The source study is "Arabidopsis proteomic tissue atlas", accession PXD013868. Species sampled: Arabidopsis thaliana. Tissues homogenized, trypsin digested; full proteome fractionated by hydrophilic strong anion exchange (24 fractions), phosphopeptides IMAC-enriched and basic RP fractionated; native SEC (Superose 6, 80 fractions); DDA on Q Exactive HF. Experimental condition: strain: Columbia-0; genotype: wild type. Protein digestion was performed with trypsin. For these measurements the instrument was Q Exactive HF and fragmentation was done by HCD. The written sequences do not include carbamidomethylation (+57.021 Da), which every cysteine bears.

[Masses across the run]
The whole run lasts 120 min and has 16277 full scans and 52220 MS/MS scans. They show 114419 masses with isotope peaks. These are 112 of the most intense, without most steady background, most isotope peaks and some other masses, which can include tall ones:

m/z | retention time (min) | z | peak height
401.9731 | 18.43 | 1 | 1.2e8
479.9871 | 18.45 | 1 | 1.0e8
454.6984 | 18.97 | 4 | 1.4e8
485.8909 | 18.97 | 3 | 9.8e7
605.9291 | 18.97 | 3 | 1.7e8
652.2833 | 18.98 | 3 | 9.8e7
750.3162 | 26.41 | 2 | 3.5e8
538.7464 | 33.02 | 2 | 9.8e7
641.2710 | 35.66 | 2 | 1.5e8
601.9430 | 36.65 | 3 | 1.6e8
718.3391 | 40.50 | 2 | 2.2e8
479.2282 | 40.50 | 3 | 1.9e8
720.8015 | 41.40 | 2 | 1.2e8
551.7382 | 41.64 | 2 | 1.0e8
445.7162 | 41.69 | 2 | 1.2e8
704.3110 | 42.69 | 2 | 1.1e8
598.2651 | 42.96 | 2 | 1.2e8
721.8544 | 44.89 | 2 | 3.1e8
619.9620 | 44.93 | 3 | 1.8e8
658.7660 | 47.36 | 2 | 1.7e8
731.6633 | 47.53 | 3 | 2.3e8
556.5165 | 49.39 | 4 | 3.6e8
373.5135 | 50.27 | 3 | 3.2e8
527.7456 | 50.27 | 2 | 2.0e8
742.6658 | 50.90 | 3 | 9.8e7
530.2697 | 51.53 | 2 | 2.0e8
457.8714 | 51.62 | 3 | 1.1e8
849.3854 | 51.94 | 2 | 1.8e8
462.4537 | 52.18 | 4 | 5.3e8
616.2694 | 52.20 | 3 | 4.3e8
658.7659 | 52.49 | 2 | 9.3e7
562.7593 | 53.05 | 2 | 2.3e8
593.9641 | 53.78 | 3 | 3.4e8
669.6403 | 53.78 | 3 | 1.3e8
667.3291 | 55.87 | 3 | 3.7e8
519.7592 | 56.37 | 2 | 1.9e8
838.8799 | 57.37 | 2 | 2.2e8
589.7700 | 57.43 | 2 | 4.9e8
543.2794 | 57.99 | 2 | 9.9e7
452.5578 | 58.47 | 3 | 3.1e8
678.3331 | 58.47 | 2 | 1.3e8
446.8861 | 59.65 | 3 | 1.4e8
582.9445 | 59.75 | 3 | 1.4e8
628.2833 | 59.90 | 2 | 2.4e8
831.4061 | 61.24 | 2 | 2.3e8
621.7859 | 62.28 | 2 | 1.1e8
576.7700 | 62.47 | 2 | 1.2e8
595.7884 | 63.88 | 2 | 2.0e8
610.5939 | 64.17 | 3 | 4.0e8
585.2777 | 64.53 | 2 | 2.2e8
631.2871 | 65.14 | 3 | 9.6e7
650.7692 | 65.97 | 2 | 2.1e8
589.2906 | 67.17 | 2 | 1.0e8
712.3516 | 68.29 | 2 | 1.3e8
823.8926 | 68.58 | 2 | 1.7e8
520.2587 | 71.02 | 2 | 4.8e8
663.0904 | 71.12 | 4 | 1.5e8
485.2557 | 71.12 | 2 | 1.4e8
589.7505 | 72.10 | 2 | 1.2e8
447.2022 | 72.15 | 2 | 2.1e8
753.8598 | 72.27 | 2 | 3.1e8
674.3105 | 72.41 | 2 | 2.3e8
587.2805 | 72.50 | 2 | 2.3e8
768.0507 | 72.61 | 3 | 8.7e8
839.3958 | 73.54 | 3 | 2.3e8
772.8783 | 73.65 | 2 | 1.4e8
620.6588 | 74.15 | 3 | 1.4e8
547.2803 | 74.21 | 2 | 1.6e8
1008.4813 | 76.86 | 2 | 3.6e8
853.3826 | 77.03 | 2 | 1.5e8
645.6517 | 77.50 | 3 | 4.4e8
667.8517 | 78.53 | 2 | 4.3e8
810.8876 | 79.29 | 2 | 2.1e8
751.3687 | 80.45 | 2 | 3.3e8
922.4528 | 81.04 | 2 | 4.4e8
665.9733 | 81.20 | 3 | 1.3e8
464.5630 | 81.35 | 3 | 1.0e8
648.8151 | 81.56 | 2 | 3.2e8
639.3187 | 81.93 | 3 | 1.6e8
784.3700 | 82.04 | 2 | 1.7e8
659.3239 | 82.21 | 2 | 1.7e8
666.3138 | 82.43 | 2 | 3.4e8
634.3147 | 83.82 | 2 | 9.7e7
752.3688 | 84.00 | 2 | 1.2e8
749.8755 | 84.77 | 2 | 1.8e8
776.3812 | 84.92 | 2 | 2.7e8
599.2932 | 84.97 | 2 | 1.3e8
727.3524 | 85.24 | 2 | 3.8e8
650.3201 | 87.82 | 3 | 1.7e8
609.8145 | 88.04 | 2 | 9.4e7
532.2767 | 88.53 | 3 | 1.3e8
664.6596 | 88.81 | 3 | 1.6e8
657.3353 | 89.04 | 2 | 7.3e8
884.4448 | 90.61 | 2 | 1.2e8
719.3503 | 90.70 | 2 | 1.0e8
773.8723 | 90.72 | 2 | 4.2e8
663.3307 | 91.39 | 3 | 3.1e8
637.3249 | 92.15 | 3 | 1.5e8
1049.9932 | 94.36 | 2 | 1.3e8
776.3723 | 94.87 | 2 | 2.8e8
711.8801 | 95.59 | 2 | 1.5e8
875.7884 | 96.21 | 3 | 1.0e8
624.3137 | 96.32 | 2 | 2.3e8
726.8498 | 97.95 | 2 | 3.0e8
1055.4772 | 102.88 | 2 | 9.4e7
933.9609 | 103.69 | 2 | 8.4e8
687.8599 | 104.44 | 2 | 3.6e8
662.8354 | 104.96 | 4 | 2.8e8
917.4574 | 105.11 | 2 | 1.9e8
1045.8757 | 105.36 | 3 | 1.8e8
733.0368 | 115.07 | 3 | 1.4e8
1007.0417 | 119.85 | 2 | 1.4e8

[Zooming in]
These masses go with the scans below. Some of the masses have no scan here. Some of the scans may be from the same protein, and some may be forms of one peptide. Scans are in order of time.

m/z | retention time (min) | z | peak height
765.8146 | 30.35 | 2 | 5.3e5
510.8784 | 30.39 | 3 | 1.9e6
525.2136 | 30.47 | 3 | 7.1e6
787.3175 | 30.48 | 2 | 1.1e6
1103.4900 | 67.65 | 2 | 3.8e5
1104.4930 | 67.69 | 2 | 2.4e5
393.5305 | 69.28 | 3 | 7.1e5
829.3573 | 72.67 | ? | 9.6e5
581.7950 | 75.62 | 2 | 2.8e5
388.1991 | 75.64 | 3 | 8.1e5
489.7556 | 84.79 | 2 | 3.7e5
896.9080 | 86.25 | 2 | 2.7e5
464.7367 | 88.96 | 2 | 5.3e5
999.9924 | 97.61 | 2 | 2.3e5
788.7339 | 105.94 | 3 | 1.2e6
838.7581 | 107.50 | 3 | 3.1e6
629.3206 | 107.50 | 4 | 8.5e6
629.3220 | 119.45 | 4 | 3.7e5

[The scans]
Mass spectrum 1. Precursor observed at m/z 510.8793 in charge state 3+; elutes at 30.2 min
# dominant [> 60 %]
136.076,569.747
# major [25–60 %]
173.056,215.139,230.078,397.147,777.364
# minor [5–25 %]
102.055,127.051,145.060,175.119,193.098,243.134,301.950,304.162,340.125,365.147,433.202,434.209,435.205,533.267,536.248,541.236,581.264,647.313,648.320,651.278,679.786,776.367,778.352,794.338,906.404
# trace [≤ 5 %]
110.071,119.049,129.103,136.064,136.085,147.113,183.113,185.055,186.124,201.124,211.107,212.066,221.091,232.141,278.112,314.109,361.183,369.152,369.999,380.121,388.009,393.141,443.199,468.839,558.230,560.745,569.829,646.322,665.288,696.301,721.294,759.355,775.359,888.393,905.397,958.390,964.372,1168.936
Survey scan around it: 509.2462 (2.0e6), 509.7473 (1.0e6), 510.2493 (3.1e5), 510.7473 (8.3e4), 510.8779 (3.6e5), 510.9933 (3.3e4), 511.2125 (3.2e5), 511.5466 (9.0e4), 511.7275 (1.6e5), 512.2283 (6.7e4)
Matched peaks:
mz,ion
175.119,y1
304.162,y2
361.183,y3
581.264,y5
696.301,y6
541.236,y10²⁺
569.747,y11²⁺
651.278,y12²⁺
679.786,y13²⁺
173.056,b2
230.078,b3
393.141,b4
560.745,y11-H2O²⁺
212.066,b3-H2O
145.060,a2
365.147,a4
193.098,GY-CO internal
221.091,GY internal
278.112,GGY internal
102.055,Imm-E
136.076,Imm-Y
Peptide matches:
- DGGYGGGRDDGYGER, secure, 99%
Protein: DNA/RNA-binding protein Alba-like domain-containing protein (AXX17_At3g06940, A0A178V8F0)
Likely interfering peptide: EVEETMER [z=2] - y3 435.205, y4 536.248, y5 665.288, y6 794.338

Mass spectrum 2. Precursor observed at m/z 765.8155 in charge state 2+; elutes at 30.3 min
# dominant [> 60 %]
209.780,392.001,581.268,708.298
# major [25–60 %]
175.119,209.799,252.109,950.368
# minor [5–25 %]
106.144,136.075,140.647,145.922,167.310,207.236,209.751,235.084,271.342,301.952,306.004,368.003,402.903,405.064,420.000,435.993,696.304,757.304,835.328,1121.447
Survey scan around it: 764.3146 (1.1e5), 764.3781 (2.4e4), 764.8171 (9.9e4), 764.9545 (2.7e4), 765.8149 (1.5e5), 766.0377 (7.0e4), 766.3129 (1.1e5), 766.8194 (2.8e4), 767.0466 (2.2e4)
The same neutral mass as scan 1, at another charge and at about the same time. Recurring here: scan 1's y1, y5 and y6.
Matched peaks:
mz,ion
175.119,y1
581.268,y5
696.304,y6
708.298,y14²⁺
835.328,b9
950.368,b10
1121.447,y11-NH3
757.304,precursor-NH3²⁺
136.075,Imm-Y
Peptide matches:
- DGGYGGGRDDGYGER, probable, 90%
Protein: DNA/RNA-binding protein Alba-like domain-containing protein (AXX17_At3g06940, A0A178V8F0)

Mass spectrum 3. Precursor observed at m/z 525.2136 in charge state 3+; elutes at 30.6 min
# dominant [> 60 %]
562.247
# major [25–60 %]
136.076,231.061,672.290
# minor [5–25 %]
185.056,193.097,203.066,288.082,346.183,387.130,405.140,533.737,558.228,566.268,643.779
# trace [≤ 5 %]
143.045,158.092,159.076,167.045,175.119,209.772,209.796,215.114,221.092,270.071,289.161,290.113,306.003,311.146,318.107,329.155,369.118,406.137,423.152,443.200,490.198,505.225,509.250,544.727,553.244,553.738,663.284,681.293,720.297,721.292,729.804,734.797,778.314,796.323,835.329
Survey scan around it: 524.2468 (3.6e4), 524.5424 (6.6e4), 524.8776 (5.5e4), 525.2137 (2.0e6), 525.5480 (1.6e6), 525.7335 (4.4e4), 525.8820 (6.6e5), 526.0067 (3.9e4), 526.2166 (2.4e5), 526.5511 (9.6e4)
Matched peaks:
mz,ion
175.119,y1
289.161,y3
346.183,y4
509.250,y5
566.268,y6
681.293,y7
796.323,y8
505.225,y10²⁺
533.737,y11²⁺
562.247,y12²⁺
643.779,y13²⁺
672.290,y14²⁺
729.804,y15²⁺
231.061,b2
288.082,b3
778.314,b8
158.092,y1-NH3
215.114,y2-NH3
329.155,y4-NH3
663.284,y7-H2O
553.244,y12-H2O²⁺
553.738,y12-NH3²⁺
721.292,y15-NH3²⁺
270.071,b3-H2O
203.066,a2
193.097,GY-CO internal
221.092,GY internal
136.076,Imm-Y
Peptide matches:
- DDGYGGGRDDGYGGGR, secure, 99%
Protein: DNA/RNA-binding protein Alba-like domain-containing protein (AXX17_At3g06940, A0A178V8F0)

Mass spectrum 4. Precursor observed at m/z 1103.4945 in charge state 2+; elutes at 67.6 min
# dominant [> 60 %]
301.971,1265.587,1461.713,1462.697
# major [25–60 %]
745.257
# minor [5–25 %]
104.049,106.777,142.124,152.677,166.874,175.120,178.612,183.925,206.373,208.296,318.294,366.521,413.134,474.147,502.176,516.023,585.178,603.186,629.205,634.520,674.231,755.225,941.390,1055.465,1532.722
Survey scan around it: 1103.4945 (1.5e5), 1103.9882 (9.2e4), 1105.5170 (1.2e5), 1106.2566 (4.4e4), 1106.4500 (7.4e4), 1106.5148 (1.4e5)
Matched peaks:
mz,ion
175.120,y1
1055.465,y9
1265.587,y11
1461.713,y13
1532.722,y14
474.147,b5
603.186,b6
674.231,b7
745.257,b8
941.390,b10
585.178,b6-H2O
Peptide matches:
- AGDDDEAAPVPLYCSNDAAVR, probable, 90%
Protein: Protein MICRORCHIDIA 5 (MORC5, F4K2G3)

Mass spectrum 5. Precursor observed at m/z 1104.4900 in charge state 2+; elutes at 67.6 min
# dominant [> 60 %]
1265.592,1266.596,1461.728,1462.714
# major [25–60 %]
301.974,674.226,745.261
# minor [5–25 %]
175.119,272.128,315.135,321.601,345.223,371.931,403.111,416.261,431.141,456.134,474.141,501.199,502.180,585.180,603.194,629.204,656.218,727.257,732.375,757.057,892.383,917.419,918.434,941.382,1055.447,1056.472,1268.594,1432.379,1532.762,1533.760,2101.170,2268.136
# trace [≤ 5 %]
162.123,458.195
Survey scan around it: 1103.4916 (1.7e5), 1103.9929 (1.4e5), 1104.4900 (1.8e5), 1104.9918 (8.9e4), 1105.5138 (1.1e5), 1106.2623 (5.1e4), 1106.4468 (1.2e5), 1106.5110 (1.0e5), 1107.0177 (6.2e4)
Matched peaks:
mz,ion
175.119,y1
345.223,y3
416.261,y4
732.375,y7
892.383,y8
1055.447,y9
1265.592,y11
1461.728,y13
1532.762,y14
474.141,b5
603.194,b6
674.226,b7
745.261,b8
941.382,b10
456.134,b5-H2O
585.180,b6-H2O
656.218,b7-H2O
727.257,b8-H2O
403.111,GDDD internal
431.141,DDEA internal
1266.596,y11+i
1533.760,y14+i
Peptide matches:
- AGDDDEAAPVPLYCSNDAAVR as its M+2 isotope, secure, 99%
Protein: Protein MICRORCHIDIA 5 (MORC5, F4K2G3)

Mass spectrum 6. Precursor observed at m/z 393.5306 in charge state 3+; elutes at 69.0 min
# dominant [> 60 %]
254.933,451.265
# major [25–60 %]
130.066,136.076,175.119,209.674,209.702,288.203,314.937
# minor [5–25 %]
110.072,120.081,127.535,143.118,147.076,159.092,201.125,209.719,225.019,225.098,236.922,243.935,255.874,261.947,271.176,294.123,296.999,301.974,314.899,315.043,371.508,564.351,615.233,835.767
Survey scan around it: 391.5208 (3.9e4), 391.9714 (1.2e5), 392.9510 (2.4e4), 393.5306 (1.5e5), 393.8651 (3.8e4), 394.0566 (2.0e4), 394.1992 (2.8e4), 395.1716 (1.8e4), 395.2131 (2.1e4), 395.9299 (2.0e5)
Matched peaks:
mz,ion
175.119,y1
288.203,y2
451.265,y3
564.351,y4
615.233,b5
271.176,y2-NH3
225.098,HS internal
110.072,Imm-H
136.076,Imm-Y
159.092,Imm-W
Peptide matches:
- GM[+15.9949]HSWLYLR, secure, 99%
Protein: Probable mitochondrial-processing peptidase subunit alpha-2, chloroplastic/mitochondrial (MPPalpha2, O04308)

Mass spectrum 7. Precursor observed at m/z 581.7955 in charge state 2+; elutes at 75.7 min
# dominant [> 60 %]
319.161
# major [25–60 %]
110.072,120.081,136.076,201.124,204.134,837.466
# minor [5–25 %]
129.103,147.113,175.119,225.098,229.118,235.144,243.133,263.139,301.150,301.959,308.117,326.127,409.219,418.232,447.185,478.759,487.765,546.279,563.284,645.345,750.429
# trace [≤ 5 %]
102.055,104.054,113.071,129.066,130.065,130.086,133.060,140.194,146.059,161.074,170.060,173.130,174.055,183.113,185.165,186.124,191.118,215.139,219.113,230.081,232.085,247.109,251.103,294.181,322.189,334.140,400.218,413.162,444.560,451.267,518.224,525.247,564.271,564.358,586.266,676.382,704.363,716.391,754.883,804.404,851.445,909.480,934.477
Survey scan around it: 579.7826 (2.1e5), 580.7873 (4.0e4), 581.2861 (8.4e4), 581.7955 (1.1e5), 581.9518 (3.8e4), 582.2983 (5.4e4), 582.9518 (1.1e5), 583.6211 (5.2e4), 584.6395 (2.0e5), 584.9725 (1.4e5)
Compared with scan 6, this peptide measures about 15.99 Da lighter. Shared peaks include that scan's y1, y3 and y4.
Matched peaks:
mz,ion
175.119,y1
451.267,y3
564.358,y4
750.429,y5
837.466,y6
487.765,y7²⁺
326.127,b3
413.162,b4
478.759,y7-H2O²⁺
308.117,b3-H2O
161.074,a2
104.054,Imm-M
110.072,Imm-H
136.076,Imm-Y
Peptide matches:
- GMHSWLYLR, secure, 98%
Protein: Probable mitochondrial-processing peptidase subunit alpha-2, chloroplastic/mitochondrial (MPPalpha2, O04308)

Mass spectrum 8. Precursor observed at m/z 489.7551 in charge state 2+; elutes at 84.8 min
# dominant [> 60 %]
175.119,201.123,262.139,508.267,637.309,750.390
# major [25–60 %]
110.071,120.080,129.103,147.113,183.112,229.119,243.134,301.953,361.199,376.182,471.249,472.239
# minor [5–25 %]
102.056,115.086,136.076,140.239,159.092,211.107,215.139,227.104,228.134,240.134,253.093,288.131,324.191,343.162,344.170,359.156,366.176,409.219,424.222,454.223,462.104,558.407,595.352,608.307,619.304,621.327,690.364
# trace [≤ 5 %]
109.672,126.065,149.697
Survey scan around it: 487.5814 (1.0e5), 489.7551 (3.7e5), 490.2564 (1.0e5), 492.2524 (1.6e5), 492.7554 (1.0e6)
Matched peaks:
mz,ion
175.119,y1
361.199,y2
508.267,y3
637.309,y4
750.390,y5
229.119,b2
471.249,b4
344.170,y2-NH3
619.304,y4-H2O
211.107,b2-H2O
324.191,b3-H2O
102.056,a1
201.123,a2
215.139,IE-CO internal
243.134,IE internal
120.080,Imm-F
159.092,Imm-W
Peptide matches:
- EVIEFWR, secure, 99%
Protein: Exonuclease V, chloroplastic (At5g60370, Q9FKK6)

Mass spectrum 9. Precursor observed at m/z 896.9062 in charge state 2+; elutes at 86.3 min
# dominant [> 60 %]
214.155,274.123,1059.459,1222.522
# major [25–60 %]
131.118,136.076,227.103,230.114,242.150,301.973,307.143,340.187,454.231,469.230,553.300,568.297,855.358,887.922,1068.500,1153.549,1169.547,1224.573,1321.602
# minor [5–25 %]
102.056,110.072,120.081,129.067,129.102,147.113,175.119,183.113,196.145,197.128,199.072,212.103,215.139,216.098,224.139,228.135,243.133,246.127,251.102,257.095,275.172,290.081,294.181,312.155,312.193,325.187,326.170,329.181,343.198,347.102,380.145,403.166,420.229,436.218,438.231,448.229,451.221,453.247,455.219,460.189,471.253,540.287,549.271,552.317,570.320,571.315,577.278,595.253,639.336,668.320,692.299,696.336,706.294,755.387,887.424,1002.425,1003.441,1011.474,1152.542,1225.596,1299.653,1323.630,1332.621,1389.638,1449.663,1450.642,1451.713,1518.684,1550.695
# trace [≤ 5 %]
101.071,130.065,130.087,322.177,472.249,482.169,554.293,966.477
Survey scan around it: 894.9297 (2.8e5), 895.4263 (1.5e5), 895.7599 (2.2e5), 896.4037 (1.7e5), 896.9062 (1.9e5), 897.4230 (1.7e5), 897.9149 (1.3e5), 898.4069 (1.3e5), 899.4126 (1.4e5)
Matched peaks:
mz,ion
147.113,y1
307.143,y2
420.229,y3
549.271,y4
696.336,y5
1011.474,y8
1068.500,y9
1169.547,y10
1332.621,y11
1389.638,y12
1518.684,y13
274.123,b2
403.166,b3
460.189,b4
129.102,y1-H2O
130.087,y1-NH3
1152.542,y10-NH3
706.294,b6-H2O
246.127,a2
347.102,CEG internal
102.056,Imm-E
120.081,Imm-F
136.076,Imm-Y
1153.549,y10-NH3+i
Peptide matches:
- LCEGYTGSDIFELCK as its M+1 isotope, secure, 99%
Protein: AAA+ ATPase domain-containing protein (At4g27680, A0A178V5Z4)

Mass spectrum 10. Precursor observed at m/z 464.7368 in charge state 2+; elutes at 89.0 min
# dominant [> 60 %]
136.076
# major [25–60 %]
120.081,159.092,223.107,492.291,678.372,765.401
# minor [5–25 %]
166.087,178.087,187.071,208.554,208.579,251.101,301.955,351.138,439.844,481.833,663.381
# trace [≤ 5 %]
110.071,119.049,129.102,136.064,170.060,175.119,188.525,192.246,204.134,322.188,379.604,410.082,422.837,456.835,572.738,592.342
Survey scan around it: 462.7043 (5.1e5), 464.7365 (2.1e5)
Matched peaks:
mz,ion
175.119,y1
322.188,y2
492.291,y4
678.372,y5
765.401,y6
251.101,b2
223.107,a2
120.081,Imm-F
136.076,Imm-Y
159.092,Imm-W
Peptide matches:
- YSWGLFR, secure, 99%
Protein: Uncharacterized protein At4g08330, chloroplastic (At4g08330, Q9STN5)

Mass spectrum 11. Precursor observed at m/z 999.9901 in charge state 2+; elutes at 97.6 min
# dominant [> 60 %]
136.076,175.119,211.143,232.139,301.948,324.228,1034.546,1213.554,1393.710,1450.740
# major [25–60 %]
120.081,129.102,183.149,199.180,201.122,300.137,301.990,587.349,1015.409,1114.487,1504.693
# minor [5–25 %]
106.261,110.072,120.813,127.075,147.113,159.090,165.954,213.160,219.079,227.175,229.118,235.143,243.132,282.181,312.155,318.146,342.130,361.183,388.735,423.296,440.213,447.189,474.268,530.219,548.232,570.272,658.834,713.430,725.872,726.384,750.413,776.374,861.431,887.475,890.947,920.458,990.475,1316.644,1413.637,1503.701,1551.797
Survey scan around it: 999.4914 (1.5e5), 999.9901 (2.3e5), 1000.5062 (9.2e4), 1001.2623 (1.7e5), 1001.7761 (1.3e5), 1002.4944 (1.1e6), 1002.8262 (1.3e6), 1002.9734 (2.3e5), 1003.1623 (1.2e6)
Matched peaks:
mz,ion
175.119,y1
232.139,y2
361.183,y3
474.268,y4
587.349,y5
750.413,y6
887.475,y7
1034.546,y8
1393.710,y11
1450.740,y12
725.872,y12²⁺
1551.797,y13
219.079,b2
318.146,b3
447.189,b4
548.232,b5
300.137,b3-H2O
530.219,b5-H2O
990.475,precursor-H2O²⁺
199.180,II-CO internal
201.122,VE-CO internal
227.175,II internal
229.118,VE internal
243.132,IE internal
110.072,Imm-H
120.081,Imm-F
136.076,Imm-Y
Peptide matches:
- MSVETGPYVFHYIIEGR as its M+1 isotope, secure, 99%
Protein: 25.3 kDa vesicle transport protein SEC22-1 (SEC221, Q94AU2)

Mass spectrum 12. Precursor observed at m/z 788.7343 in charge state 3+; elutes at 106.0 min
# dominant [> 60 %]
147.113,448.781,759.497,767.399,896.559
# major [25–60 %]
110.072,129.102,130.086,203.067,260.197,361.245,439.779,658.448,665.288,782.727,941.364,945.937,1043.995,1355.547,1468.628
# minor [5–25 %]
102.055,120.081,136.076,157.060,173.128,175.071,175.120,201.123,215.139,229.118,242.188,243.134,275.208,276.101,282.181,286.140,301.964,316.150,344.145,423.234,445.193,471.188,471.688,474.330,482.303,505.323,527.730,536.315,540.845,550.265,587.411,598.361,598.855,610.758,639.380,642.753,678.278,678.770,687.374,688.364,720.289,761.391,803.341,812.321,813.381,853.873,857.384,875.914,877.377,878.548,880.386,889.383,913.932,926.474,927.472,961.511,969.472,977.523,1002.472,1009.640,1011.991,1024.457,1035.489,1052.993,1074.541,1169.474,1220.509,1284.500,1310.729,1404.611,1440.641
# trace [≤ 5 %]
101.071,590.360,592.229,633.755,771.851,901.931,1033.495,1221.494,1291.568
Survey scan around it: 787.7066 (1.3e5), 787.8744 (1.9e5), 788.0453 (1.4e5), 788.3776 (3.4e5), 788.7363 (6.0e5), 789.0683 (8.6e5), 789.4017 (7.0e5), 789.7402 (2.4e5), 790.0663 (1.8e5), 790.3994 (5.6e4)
Matched peaks:
mz,ion
147.113,y1
260.197,y2
361.245,y3
474.330,y4
587.411,y5
658.448,y6
759.497,y7
896.559,y8
448.781,y8²⁺
1009.640,y9
505.323,y9²⁺
540.845,y10²⁺
598.361,y11²⁺
1310.729,y12
550.265,b4
665.288,b5
812.321,b6
941.364,b7
471.188,b7²⁺
527.730,b8²⁺
1169.474,b9
1284.500,b10
642.753,b10²⁺
1355.547,b11
678.278,b11²⁺
1468.628,b12
803.341,b13²⁺
853.873,b14²⁺
889.383,b15²⁺
945.937,b16²⁺
1002.472,b17²⁺
1052.993,b18²⁺
129.102,y1-H2O
130.086,y1-NH3
242.188,y2-H2O
878.548,y8-H2O
439.779,y8-H2O²⁺
1220.509,b10-CH4SO
633.755,b10-H2O²⁺
880.386,b15-H2O²⁺
1043.995,b18-H2O²⁺
767.399,precursor-CH4SO³⁺
782.727,precursor-H2O³⁺
201.123,LD-CO internal
215.139,LT internal
229.118,LD internal
243.134,EL internal
344.145,LDD internal
423.234,AIHT internal
102.055,Imm-E
110.072,Imm-H
136.076,Imm-Y
Peptide matches:
- RYTEDM[+15.9949]ELDDAIHTAILTLK, secure, 99%
Protein: Proteasome subunit alpha type-2-A (PAB1, O23708) (or a close relative)

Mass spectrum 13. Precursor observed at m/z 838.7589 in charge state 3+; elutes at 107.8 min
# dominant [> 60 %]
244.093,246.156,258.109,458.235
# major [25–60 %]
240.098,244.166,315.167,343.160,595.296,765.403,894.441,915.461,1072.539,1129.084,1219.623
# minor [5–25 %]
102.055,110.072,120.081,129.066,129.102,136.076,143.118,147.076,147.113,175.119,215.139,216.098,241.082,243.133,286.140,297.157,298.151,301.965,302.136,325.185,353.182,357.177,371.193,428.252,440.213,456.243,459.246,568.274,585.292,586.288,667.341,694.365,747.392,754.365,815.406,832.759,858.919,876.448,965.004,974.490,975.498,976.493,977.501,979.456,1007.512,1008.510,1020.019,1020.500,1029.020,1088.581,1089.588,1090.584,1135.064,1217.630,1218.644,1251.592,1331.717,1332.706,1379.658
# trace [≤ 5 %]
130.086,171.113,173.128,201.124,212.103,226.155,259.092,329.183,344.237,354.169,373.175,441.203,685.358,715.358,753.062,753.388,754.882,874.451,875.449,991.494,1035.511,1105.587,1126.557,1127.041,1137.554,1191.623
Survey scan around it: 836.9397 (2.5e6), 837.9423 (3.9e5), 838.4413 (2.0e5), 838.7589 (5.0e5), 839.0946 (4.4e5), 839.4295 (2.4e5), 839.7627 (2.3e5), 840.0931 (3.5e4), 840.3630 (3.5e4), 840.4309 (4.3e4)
Matched peaks:
mz,ion
175.119,y1
246.156,y2
458.235,y4
595.296,y5
298.151,y5²⁺
694.365,y6
765.403,y7
894.441,y8
1251.592,y11
1379.658,y12
815.406,y14²⁺
858.919,y15²⁺
915.461,y16²⁺
965.004,y17²⁺
1072.539,y19²⁺
1129.084,y20²⁺
753.062,y20³⁺
258.109,b2
371.193,b3
586.288,b5
685.358,b6
754.365,b13²⁺
875.449,b15²⁺
1029.020,b18²⁺
1135.064,b20²⁺
747.392,y7-H2O
240.098,b2-H2O
241.082,b2-NH3
353.182,b3-H2O
354.169,b3-NH3
440.213,b4-H2O
441.203,b4-NH3
568.274,b5-H2O
667.341,b6-H2O
1020.019,b18-H2O²⁺
1020.500,b18-NH3²⁺
1126.557,b20-NH3²⁺
102.055,a1
832.759,precursor-H2O³⁺
143.118,AV-CO internal
171.113,AV internal
173.128,IS-CO internal
201.124,IS internal
215.139,EI-CO internal
216.098,SQ internal
243.133,EI internal
244.093,QD internal
297.157,SQV-H2O internal
315.167,SQV internal
329.183,QIS internal
357.177,IQD internal
428.252,ISQV internal
110.072,Imm-H
Peptide matches:
- EQISQVLSHIQDEIEAVHPDAR, secure, 99%
Protein: Conserved oligomeric Golgi complex subunit 5 (COG5, Q9C9V9)

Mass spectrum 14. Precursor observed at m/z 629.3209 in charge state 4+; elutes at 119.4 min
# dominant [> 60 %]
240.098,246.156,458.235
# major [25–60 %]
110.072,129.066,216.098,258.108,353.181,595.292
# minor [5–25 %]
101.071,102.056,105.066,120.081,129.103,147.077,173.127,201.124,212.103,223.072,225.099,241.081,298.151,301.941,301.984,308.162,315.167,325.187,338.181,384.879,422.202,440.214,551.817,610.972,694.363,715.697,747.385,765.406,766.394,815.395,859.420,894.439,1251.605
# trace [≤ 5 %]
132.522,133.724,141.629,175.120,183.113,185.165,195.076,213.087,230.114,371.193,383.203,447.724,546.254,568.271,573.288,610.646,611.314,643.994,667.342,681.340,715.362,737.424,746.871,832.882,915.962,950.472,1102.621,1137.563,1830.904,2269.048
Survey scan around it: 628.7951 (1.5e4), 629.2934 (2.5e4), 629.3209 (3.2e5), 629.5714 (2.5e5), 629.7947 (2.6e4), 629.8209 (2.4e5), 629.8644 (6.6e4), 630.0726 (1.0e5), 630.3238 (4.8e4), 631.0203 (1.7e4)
Same neutral mass as scan 13, in a different charge state, but 12 min later. The peaks in common include scan 13's y4, y5, y5²⁺, y6, y7, y8, y11 and y14²⁺.
Matched peaks:
mz,ion
175.120,y1
246.156,y2
458.235,y4
595.292,y5
298.151,y5²⁺
694.363,y6
765.406,y7
383.203,y7²⁺
894.439,y8
447.724,y8²⁺
1251.605,y11
746.871,y13²⁺
815.395,y14²⁺
610.646,y16³⁺
715.362,y19³⁺
258.108,b2
371.193,b3
747.385,y7-H2O
240.098,b2-H2O
241.081,b2-NH3
353.181,b3-H2O
440.214,b4-H2O
568.271,b5-H2O
667.342,b6-H2O
681.340,b12-NH3²⁺
102.056,a1
230.114,a2
173.127,IS-CO internal
183.113,IS-H2O internal
201.124,IS internal
213.087,PD internal
216.098,SQ internal
225.099,SH internal
315.167,SQV internal
338.181,LSH internal
101.071,Imm-Q
110.072,Imm-H
Peptide matches:
- EQISQVLSHIQDEIEAVHPDAR, secure, 99%
Protein: Conserved oligomeric Golgi complex subunit 5 (COG5, Q9C9V9)

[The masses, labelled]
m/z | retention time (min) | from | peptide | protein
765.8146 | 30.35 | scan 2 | DGGYGGGRDDGYGER | DNA/RNA-binding protein Alba-like domain-containing protein (A0A178V8F0)
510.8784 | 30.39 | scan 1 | DGGYGGGRDDGYGER | DNA/RNA-binding protein Alba-like domain-containing protein (A0A178V8F0)
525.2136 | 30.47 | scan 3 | DDGYGGGRDDGYGGGR | DNA/RNA-binding protein Alba-like domain-containing protein (A0A178V8F0)
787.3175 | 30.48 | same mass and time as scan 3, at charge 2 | DDGYGGGRDDGYGGGR | DNA/RNA-binding protein Alba-like domain-containing protein (A0A178V8F0)
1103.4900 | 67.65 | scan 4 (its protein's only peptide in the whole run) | AGDDDEAAPVPLYCSNDAAVR | MORC5 (rests on one peptide)
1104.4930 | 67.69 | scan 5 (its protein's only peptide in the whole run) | AGDDDEAAPVPLYCSNDAAVR as its M+2 isotope | MORC5 (rests on one peptide)
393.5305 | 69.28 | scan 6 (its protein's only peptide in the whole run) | GM[+15.9949]HSWLYLR | MPPalpha2 (rests on one peptide)
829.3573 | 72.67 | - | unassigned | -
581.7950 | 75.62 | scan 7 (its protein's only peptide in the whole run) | GMHSWLYLR | MPPalpha2 (rests on one peptide)
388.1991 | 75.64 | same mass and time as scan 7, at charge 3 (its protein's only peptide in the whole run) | GMHSWLYLR | MPPalpha2 (rests on one peptide)
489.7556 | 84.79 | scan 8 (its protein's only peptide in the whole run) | EVIEFWR | At5g60370 (rests on one peptide)
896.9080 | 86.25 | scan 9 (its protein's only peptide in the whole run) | LCEGYTGSDIFELCK as its M+1 isotope | AAA+ ATPase domain-containing protein (A0A178V5Z4) (rests on one peptide)
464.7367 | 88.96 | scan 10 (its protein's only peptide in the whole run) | YSWGLFR | At4g08330 (rests on one peptide)
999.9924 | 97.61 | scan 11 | MSVETGPYVFHYIIEGR as its M+1 isotope | SEC221
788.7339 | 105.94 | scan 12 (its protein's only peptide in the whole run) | RYTEDM[+15.9949]ELDDAIHTAILTLK | PAB1 (or a close relative) (rests on one peptide)
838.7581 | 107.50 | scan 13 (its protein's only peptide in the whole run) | EQISQVLSHIQDEIEAVHPDAR | COG5 (rests on one peptide)
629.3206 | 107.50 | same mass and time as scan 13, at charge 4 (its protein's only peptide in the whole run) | EQISQVLSHIQDEIEAVHPDAR | COG5 (rests on one peptide)
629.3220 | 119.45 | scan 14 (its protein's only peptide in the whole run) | EQISQVLSHIQDEIEAVHPDAR | COG5 (rests on one peptide)

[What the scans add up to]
- Scans 1, 2 and 3: 2 peptides of DNA/RNA-binding protein Alba-like domain-containing protein (AXX17_At3g06940, A0A178V8F0). These scans cover residues 272-286 and 304-319 of its 453 residues.